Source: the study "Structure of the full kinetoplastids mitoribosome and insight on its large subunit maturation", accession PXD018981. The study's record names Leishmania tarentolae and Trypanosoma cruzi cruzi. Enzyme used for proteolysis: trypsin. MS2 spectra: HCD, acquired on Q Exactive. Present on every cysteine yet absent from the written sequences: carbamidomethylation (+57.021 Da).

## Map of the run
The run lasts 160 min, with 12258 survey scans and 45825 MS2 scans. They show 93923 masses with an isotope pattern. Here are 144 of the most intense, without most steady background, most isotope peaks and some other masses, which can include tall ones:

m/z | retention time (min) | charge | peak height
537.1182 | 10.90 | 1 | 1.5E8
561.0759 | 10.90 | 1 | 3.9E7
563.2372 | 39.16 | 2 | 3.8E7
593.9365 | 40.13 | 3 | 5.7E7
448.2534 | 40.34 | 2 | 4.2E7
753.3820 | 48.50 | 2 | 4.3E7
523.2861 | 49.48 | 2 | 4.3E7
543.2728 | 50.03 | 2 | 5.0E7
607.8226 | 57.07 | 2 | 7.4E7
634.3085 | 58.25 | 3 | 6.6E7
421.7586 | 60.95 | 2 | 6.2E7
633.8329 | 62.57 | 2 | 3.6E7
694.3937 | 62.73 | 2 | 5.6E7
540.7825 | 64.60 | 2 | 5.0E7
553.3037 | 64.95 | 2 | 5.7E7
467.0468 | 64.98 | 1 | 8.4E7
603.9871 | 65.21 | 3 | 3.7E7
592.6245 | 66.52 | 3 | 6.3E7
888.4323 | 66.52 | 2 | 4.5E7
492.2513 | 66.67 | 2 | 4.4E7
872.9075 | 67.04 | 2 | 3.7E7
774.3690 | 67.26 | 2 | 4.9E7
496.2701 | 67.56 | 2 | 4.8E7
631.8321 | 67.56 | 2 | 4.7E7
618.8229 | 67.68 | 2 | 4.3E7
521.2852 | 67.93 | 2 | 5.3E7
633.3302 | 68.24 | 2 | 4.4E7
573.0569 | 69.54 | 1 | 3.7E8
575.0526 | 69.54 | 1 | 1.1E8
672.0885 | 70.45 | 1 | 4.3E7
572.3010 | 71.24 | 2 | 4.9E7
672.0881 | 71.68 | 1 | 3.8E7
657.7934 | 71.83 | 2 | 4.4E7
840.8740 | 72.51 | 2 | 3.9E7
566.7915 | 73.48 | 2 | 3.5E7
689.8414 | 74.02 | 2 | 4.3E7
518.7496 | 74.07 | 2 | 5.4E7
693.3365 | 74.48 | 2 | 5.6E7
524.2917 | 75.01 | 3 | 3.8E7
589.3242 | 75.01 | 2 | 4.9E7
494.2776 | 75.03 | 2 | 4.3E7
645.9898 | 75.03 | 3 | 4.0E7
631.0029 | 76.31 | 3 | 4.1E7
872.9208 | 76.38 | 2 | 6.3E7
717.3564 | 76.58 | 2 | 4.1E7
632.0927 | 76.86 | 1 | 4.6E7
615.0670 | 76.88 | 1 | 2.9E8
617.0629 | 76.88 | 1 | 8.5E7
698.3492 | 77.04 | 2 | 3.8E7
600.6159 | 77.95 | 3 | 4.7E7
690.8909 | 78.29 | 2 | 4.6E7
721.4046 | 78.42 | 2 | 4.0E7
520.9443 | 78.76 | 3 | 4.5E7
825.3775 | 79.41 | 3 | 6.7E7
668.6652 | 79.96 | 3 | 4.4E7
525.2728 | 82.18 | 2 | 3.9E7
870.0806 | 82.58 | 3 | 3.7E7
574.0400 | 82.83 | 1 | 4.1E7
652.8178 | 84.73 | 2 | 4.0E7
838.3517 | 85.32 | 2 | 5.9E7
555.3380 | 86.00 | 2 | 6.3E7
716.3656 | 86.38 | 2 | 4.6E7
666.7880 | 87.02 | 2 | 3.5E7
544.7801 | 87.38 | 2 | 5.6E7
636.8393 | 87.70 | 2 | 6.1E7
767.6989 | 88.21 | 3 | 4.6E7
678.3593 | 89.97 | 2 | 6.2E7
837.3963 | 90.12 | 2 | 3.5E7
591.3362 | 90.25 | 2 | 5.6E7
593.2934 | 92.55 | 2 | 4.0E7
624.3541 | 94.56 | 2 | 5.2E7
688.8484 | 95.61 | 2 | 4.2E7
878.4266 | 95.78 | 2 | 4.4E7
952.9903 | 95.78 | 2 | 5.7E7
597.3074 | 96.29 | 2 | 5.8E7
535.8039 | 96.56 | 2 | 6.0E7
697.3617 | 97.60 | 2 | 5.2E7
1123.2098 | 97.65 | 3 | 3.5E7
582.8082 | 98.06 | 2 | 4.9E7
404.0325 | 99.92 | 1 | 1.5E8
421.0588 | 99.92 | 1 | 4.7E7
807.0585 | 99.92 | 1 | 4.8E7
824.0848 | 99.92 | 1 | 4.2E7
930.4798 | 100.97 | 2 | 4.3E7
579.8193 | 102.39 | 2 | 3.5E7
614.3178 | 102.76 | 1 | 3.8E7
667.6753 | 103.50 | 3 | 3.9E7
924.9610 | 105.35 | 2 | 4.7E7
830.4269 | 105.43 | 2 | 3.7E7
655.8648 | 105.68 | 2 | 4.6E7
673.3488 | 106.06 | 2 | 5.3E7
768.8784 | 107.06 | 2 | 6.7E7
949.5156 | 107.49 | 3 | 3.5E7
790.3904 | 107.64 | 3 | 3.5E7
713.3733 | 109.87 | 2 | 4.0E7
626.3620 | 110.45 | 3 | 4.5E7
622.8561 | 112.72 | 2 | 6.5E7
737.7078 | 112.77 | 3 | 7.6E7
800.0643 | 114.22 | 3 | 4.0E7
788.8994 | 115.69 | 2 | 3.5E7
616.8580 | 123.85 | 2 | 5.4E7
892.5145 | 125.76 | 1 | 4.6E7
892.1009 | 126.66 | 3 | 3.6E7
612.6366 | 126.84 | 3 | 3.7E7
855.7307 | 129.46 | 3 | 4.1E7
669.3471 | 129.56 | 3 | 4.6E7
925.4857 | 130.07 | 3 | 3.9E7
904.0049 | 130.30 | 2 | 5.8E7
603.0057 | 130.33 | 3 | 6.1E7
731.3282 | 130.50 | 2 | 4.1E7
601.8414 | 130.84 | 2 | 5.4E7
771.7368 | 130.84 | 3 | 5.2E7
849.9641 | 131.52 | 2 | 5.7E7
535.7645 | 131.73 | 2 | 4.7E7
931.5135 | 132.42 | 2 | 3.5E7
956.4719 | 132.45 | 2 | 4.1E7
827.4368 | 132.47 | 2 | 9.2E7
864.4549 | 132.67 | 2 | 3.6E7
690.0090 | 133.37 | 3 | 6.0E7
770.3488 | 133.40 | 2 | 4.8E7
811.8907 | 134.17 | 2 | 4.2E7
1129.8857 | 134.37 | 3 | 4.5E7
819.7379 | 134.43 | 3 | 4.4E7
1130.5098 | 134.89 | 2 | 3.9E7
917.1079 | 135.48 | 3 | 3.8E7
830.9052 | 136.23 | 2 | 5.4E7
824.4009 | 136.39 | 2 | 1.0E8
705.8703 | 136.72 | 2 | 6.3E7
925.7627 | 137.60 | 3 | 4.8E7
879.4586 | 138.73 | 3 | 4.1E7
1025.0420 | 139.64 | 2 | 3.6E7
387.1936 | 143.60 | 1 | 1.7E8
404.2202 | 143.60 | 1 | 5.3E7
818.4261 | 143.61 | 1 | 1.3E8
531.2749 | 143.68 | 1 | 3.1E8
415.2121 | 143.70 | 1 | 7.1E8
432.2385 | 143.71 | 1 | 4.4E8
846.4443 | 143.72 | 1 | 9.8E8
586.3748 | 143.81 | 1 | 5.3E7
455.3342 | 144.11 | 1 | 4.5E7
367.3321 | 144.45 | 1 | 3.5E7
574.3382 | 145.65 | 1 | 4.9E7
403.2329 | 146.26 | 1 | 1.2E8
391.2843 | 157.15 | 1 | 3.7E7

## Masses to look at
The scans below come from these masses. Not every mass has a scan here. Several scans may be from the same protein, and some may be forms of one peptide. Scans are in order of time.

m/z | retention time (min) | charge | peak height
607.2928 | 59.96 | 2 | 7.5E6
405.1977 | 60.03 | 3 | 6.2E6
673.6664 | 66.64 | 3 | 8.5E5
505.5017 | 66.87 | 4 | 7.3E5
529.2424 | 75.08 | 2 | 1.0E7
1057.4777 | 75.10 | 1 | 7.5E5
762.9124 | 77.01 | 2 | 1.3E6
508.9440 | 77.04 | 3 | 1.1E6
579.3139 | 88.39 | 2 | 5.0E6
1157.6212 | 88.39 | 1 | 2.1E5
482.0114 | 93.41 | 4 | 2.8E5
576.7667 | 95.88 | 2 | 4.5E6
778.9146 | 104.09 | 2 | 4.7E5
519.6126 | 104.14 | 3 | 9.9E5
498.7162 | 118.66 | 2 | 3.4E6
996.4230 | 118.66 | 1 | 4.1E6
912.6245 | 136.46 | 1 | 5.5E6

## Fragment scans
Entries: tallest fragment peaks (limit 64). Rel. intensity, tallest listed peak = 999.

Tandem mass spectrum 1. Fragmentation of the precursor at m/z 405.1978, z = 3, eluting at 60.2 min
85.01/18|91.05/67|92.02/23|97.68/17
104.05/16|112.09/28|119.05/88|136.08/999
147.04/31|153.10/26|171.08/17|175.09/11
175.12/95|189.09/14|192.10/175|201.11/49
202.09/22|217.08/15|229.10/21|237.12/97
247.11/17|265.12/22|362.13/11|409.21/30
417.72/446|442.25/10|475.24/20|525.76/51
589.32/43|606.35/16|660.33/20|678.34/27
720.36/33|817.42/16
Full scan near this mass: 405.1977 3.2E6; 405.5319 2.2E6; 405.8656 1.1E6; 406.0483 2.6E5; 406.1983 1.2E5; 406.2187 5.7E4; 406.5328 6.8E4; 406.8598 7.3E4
Candidate peptides:
- YTDPMFQRR (almost certain, 99%)
Peak annotations:
175.12  y1
606.35  y4
417.72  y6++
475.24  y7++
525.76  y8++
265.12  b2
442.25  y3-NH3
589.32  y4-NH3
720.36  y5-NH3
817.42  y6-NH3
409.21  y6-NH3++
247.11  b2-H2O
362.13  b3-H2O
237.12  a2
189.09  int TD-CO
201.11  int PM-CO
217.08  int TD
229.10  int PM
104.05  imm. M
112.09  imm. R-NH3
136.08  imm. Y

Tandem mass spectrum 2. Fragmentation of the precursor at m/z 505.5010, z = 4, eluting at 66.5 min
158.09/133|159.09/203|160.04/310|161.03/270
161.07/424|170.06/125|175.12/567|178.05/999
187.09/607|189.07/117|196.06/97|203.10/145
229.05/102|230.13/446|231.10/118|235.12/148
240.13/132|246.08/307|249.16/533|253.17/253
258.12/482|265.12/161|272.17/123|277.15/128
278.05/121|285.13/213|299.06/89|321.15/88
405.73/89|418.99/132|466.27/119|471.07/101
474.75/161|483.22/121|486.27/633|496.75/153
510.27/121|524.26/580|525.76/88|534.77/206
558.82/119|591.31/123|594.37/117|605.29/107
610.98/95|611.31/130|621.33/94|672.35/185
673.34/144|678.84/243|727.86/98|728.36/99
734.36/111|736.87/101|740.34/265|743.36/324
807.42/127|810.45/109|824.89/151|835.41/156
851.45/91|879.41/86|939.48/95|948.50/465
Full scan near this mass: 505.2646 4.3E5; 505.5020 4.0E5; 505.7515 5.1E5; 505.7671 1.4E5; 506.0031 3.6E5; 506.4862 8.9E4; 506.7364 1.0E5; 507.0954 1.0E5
Candidate peptides:
- AWLYEDGVHPHAEKNPR (almost certain, 99%)
Peak annotations:
175.12  y1
272.17  y2
851.45  y7
948.50  y8
474.75  y8++
621.33  y11++
678.84  y12++
743.36  y13++
824.89  y14++
258.12  b2
158.09  y1-NH3
534.77  y9-NH3++
734.36  y13-H2O++
230.13  a2
159.09  imm. W

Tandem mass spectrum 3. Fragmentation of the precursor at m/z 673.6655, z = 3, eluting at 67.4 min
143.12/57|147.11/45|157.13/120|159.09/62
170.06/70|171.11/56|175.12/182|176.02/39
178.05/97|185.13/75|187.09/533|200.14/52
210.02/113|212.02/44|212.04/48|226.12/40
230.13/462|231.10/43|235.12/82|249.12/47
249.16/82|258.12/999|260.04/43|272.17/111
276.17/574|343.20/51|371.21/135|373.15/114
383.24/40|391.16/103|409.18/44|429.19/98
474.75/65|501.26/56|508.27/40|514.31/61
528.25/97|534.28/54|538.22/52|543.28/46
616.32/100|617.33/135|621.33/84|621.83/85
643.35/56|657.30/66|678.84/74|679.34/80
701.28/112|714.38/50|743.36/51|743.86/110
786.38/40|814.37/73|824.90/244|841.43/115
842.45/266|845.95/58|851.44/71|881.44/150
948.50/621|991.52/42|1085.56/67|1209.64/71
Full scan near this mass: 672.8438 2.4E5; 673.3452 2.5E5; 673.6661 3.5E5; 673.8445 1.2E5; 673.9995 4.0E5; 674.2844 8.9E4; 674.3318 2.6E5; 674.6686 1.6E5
Same neutral mass as scan 2, at another charge. Recurring here: scan 2's y2, y7, y8, y8++, y11++, y12++, y13++ and y14++.
Candidate peptides:
- AWLYEDGVHPHAEKNPR (almost certain, 99%)
Peak annotations:
175.12  y1
272.17  y2
514.31  y4
643.35  y5
714.38  y6
851.44  y7
948.50  y8
474.75  y8++
1085.56  y9
543.28  y9++
621.33  y11++
678.84  y12++
743.36  y13++
824.90  y14++
881.44  y15++
258.12  b2
371.21  b3
534.28  b4
230.13  a2
235.12  int HP
409.18  int DGVH
159.09  imm. W
621.83  y11++ M+1
679.34  y12++ M+1

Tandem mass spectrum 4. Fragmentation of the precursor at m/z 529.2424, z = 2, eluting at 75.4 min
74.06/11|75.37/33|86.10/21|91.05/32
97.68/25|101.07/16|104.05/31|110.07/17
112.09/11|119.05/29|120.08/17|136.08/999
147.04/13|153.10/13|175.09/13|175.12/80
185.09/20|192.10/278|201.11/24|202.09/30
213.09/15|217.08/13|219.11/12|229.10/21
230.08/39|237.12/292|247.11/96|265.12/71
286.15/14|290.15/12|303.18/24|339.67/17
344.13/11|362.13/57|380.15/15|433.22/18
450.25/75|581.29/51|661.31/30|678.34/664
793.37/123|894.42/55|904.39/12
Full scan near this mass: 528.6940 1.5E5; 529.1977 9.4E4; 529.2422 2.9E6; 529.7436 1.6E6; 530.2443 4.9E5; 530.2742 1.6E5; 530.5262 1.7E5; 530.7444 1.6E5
Compared with scan 1, the neutral mass is about 156.10 Da lighter. The peaks in common include scan 1's b2 and y1. Moved by the same mass, divided by the ion's charge: that scan's y4 to 450.25 (y3 here), y6++ to 339.67 (y5++ here).
Candidate peptides:
- YTDPMFQR (almost certain, 99%)
Peak annotations:
175.12  y1
303.18  y2
450.25  y3
581.29  y4
678.34  y5
339.67  y5++
793.37  y6
894.42  y7
265.12  b2
380.15  b3
286.15  y2-NH3
433.22  y3-NH3
661.31  y5-NH3
247.11  b2-H2O
362.13  b3-H2O
237.12  a2
185.09  int DP-CO
201.11  int PM-CO
213.09  int DP
217.08  int TD
229.10  int PM
344.13  int DPM
74.06  imm. T
101.07  imm. Q
104.05  imm. M
112.09  imm. R-NH3
120.08  imm. F
136.08  imm. Y

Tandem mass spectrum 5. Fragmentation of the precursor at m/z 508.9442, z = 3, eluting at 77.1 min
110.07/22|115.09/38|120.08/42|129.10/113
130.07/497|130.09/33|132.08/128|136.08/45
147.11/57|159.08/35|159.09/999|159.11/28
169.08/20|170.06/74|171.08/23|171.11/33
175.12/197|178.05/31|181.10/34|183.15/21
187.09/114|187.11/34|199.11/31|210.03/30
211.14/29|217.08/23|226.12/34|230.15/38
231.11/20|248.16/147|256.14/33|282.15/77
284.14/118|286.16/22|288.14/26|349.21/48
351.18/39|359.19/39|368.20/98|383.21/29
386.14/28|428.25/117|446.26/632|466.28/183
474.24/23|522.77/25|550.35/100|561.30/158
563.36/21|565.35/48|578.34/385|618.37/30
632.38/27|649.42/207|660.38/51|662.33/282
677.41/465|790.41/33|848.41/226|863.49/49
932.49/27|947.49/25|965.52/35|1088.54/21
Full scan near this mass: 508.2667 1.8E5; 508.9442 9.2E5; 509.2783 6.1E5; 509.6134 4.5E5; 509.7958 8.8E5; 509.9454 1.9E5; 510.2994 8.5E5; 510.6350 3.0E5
Candidate peptides:
- NPRPLVWTDPTTK (almost certain, 99%)
Peak annotations:
147.11  y1
248.16  y2
349.21  y3
446.26  y4
662.33  y6
848.41  y7
947.49  y8
368.20  b3
578.34  b5
677.41  b6
863.49  b7
129.10  y1-H2O
130.09  y1-NH3
230.15  y2-H2O
428.25  y4-H2O
351.18  b3-NH3
660.38  b6-NH3
550.35  a5
649.42  a6
171.11  int PT-CO
181.10  int PT-H2O
183.15  int PL-CO
199.11  int PT
211.14  int PL
217.08  int TD
286.16  int VW
288.14  int WT
563.36  int PRPLV
159.09  imm. W

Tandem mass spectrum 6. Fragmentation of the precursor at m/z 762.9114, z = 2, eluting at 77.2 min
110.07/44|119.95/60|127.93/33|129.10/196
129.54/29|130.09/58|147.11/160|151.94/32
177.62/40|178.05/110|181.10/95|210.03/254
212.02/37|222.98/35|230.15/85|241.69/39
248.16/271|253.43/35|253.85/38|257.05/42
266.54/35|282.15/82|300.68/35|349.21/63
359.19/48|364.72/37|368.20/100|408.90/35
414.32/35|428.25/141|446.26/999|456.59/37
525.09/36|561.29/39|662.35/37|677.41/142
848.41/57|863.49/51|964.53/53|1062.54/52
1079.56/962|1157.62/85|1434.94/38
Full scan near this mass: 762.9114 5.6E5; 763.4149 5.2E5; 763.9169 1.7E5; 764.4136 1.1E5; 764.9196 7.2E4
Same neutral mass as scan 5, at another charge and at about the same time. The peaks in common include scan 5's b3, b6, b7, y1, y2, y3, y4 and y7.
Candidate peptides:
- NPRPLVWTDPTTK (almost certain, 99%)
Peak annotations:
147.11  y1
248.16  y2
349.21  y3
446.26  y4
848.41  y7
1157.62  y10
368.20  b3
677.41  b6
863.49  b7
1079.56  b9
129.10  y1-H2O
130.09  y1-NH3
230.15  y2-H2O
428.25  y4-H2O
1062.54  b9-NH3

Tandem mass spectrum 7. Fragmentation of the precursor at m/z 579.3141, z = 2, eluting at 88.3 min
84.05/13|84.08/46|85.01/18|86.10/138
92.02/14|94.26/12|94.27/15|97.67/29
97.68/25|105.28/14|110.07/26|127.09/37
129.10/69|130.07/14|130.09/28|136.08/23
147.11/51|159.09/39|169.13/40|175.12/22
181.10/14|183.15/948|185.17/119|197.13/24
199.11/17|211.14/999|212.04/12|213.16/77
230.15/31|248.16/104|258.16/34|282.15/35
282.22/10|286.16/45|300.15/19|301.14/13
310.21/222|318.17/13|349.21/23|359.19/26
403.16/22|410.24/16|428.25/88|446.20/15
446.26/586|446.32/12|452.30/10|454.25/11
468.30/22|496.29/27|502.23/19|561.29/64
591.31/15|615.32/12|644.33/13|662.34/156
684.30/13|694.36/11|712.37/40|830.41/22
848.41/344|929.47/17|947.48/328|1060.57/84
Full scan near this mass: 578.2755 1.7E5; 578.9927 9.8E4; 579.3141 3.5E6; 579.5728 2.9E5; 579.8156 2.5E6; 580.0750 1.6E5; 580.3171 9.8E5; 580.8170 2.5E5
Compared with scan 6, this peptide measures about 367.19 Da lighter. Recurring here: scan 6's y1, y2, y3, y4 and y7. Shifted by that mass: that scan's b6 to 310.21 (b3 here), b7 to 496.29 (b4 here), b9 to 712.37 (b6 here).
Candidate peptides:
- PLVWTDPTTK (almost certain, 99%)
Peak annotations:
147.11  y1
248.16  y2
349.21  y3
446.26  y4
561.29  y5
662.34  y6
848.41  y7
947.48  y8
1060.57  y9
211.14  b2
310.21  b3
496.29  b4
712.37  b6
129.10  y1-H2O
130.09  y1-NH3
230.15  y2-H2O
428.25  y4-H2O
644.33  y6-H2O
830.41  y7-H2O
929.47  y8-H2O
694.36  b6-H2O
183.15  a2
282.22  a3
468.30  a4
181.10  int PT-H2O
185.17  int LV-CO
199.11  int PT
213.16  int LV
258.16  int VW-CO
282.15  int PTT-H2O
286.16  int VW
300.15  int PTT
403.16  int WTD
502.23  int VWTD
84.08  imm. K-NH3
86.10  imm. L/I
159.09  imm. W

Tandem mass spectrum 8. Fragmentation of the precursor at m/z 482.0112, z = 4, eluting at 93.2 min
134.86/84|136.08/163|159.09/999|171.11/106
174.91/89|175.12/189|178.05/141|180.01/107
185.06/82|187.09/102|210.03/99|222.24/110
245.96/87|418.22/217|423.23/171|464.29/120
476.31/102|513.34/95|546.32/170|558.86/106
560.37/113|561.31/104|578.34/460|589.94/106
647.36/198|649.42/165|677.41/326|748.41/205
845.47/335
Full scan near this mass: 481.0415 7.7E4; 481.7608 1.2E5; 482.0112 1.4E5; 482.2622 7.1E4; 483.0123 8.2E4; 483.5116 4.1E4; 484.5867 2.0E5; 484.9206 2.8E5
Candidate peptides:
- NPRPLVWTDPTTKGWR selected as M+1 (almost certain, 99%)
Peak annotations:
175.12  y1
418.22  y3
546.32  y4
647.36  y5
748.41  y6
845.47  y7
423.23  y7++
578.34  b5
677.41  b6
561.31  b5-NH3
649.42  a6
159.09  imm. W

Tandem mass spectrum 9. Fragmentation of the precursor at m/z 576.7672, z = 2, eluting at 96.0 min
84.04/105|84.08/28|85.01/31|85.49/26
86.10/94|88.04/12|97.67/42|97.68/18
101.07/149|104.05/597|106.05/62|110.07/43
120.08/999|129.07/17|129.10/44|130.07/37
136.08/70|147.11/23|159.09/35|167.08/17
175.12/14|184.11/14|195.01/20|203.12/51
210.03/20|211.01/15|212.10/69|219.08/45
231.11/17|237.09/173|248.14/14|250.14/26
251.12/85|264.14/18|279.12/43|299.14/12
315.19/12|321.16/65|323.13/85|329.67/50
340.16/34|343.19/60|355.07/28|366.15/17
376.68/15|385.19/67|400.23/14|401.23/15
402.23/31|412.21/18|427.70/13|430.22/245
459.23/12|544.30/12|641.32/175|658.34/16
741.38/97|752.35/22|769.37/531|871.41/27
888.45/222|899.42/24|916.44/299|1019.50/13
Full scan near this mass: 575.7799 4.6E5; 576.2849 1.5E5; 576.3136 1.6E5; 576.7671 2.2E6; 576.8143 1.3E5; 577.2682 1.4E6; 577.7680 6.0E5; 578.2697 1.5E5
Candidate peptides:
- RWSPNQFMS (almost certain, 99%)
Peak annotations:
106.05  y1
237.09  y2
343.19  b2
430.22  b3
264.14  b4++
641.32  b5
321.16  b5++
769.37  b6
385.19  b6++
916.44  b7
88.04  y1-H2O
219.08  y2-H2O
366.15  y3-H2O
412.21  b3-H2O
752.35  b6-NH3
376.68  b6-NH3++
899.42  b7-NH3
315.19  a2
402.23  a3
741.38  a6
888.45  a7
184.11  int PN-CO
212.10  int PN
251.12  int FM-CO
279.12  int FM
299.14  int SPN
340.16  int PNQ
84.04  imm. Q-NH3
101.07  imm. Q
104.05  imm. M
120.08  imm. F
159.09  imm. W

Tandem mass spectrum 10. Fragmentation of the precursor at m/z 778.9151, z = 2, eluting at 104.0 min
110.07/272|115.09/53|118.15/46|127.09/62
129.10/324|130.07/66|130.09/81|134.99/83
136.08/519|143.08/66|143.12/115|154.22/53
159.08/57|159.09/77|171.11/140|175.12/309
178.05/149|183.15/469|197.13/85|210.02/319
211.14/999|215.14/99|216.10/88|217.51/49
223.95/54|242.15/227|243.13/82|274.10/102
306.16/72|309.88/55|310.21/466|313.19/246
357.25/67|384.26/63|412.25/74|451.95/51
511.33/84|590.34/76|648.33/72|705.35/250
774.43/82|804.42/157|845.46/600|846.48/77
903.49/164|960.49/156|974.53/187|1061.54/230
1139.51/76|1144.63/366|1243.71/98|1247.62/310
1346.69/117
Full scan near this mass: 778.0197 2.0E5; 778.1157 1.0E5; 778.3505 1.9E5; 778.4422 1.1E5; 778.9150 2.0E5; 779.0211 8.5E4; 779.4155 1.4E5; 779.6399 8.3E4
Against scan 7, this peptide measures about 399.20 Da heavier. Shared peaks include that scan's b2 and b3. Moved by the same mass: scan 7's y4 to 845.46 (y7 here), y5 to 960.49 (y8 here), y6 to 1061.54 (y9 here), y7 to 1247.62 (y10 here), y8 to 1346.69 (y11 here).
Candidate peptides:
- PLVWTDPTTKGWR (almost certain, 99%)
Peak annotations:
175.12  y1
845.46  y7
960.49  y8
1061.54  y9
1247.62  y10
1346.69  y11
211.14  b2
310.21  b3
183.15  a2
159.09  imm. W

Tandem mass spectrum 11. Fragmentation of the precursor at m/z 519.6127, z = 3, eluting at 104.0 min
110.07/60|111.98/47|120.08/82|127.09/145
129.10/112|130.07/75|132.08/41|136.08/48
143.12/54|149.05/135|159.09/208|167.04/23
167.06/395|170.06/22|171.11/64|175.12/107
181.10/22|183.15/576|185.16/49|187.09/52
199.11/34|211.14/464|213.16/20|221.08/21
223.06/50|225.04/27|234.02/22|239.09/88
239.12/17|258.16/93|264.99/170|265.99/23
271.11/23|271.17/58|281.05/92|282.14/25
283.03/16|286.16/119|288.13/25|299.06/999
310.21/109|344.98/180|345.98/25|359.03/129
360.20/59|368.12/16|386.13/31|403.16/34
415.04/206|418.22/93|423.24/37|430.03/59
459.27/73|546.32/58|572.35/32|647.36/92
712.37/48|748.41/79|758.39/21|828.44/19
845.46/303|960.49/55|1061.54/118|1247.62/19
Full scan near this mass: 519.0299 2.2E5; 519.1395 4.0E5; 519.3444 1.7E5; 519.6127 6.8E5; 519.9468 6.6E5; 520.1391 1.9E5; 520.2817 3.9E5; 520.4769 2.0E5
Same neutral mass as scan 10, at another charge and at about the same time. Shared peaks include scan 10's b2, b3, y1, y7, y8, y9 and y10.
Candidate peptides:
- PLVWTDPTTKGWR (almost certain, 99%)
Peak annotations:
175.12  y1
418.22  y3
546.32  y4
647.36  y5
748.41  y6
845.46  y7
423.24  y7++
960.49  y8
1061.54  y9
1247.62  y10
211.14  b2
310.21  b3
712.37  b6
828.44  y7-NH3
183.15  a2
403.16  int WTD
159.09  imm. W

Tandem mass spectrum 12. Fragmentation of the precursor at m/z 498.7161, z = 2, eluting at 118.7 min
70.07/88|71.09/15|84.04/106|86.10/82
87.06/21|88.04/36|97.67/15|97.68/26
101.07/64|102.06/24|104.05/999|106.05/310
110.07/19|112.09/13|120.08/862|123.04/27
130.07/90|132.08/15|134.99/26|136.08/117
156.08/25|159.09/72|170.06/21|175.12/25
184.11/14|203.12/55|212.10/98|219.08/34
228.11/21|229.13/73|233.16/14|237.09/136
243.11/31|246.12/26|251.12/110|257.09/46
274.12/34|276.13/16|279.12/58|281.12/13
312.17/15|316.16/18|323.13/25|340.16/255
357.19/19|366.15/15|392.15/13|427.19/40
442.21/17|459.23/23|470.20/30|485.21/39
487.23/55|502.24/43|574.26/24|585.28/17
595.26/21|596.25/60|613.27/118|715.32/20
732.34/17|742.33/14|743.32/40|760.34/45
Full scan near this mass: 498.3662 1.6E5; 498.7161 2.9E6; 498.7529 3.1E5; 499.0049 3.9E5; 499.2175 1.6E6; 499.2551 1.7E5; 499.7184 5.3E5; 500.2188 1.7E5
Compared with scan 9, this peptide measures about 156.10 Da lighter. Shared peaks include that scan's y1 and y2. Moved by the same mass: that scan's b3 to 274.12 (b2 here), b5 to 485.21 (b4 here), b6 to 613.27 (b5 here), b7 to 760.34 (b6 here).
Candidate peptides:
- WSPNQFMS (almost certain, 99%)
Peak annotations:
106.05  y1
237.09  y2
274.12  b2
485.21  b4
613.27  b5
760.34  b6
88.04  y1-H2O
219.08  y2-H2O
366.15  y3-H2O
595.26  b5-H2O
596.25  b5-NH3
742.33  b6-H2O
743.32  b6-NH3
246.12  a2
585.28  a5
184.11  int PN-CO
212.10  int PN
243.11  int NQ
251.12  int FM-CO
276.13  int QF
279.12  int FM
340.16  int PNQ
427.19  int SPNQ
487.23  int PNQF
70.07  imm. P
84.04  imm. Q-NH3
87.06  imm. N
101.07  imm. Q
104.05  imm. M
120.08  imm. F
159.09  imm. W

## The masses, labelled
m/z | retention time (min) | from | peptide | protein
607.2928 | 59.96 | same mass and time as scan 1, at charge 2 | YTDPMFQRR | 50s ribosomal protein L13-like protein (A0A640KTI1)
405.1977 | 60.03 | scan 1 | YTDPMFQRR | 50s ribosomal protein L13-like protein (A0A640KTI1)
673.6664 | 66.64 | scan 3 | AWLYEDGVHPHAEKNPR | 50s ribosomal protein L13-like protein (A0A640KTI1)
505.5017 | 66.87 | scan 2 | AWLYEDGVHPHAEKNPR | 50s ribosomal protein L13-like protein (A0A640KTI1)
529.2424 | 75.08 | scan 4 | YTDPMFQR | 50s ribosomal protein L13-like protein (A0A640KTI1)
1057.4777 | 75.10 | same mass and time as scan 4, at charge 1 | YTDPMFQR | 50s ribosomal protein L13-like protein (A0A640KTI1)
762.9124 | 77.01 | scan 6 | NPRPLVWTDPTTK | 50s ribosomal protein L13-like protein (A0A640KTI1)
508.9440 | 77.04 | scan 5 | NPRPLVWTDPTTK | 50s ribosomal protein L13-like protein (A0A640KTI1)
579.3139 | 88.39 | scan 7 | PLVWTDPTTK | 50s ribosomal protein L13-like protein (A0A640KTI1)
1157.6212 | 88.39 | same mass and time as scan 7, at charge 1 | PLVWTDPTTK | 50s ribosomal protein L13-like protein (A0A640KTI1)
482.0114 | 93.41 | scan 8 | NPRPLVWTDPTTKGWR selected as M+1 | 50s ribosomal protein L13-like protein (A0A640KTI1)
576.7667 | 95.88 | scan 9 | RWSPNQFMS | 50s ribosomal protein L13-like protein (A0A640KTI1)
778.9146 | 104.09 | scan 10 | PLVWTDPTTKGWR | 50s ribosomal protein L13-like protein (A0A640KTI1)
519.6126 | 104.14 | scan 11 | PLVWTDPTTKGWR | 50s ribosomal protein L13-like protein (A0A640KTI1)
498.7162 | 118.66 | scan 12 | WSPNQFMS | 50s ribosomal protein L13-like protein (A0A640KTI1)
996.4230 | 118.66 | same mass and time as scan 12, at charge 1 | WSPNQFMS | 50s ribosomal protein L13-like protein (A0A640KTI1)
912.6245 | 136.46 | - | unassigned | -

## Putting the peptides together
- Scans 1, 2, 3, 4, 5, 6, 7, 8, 9, 10, 11 and 12: 9 peptides of 50s ribosomal protein L13-like protein (LtaPh_3436000, A0A640KTI1). These scans cover residues 156-202 of its 202 residues.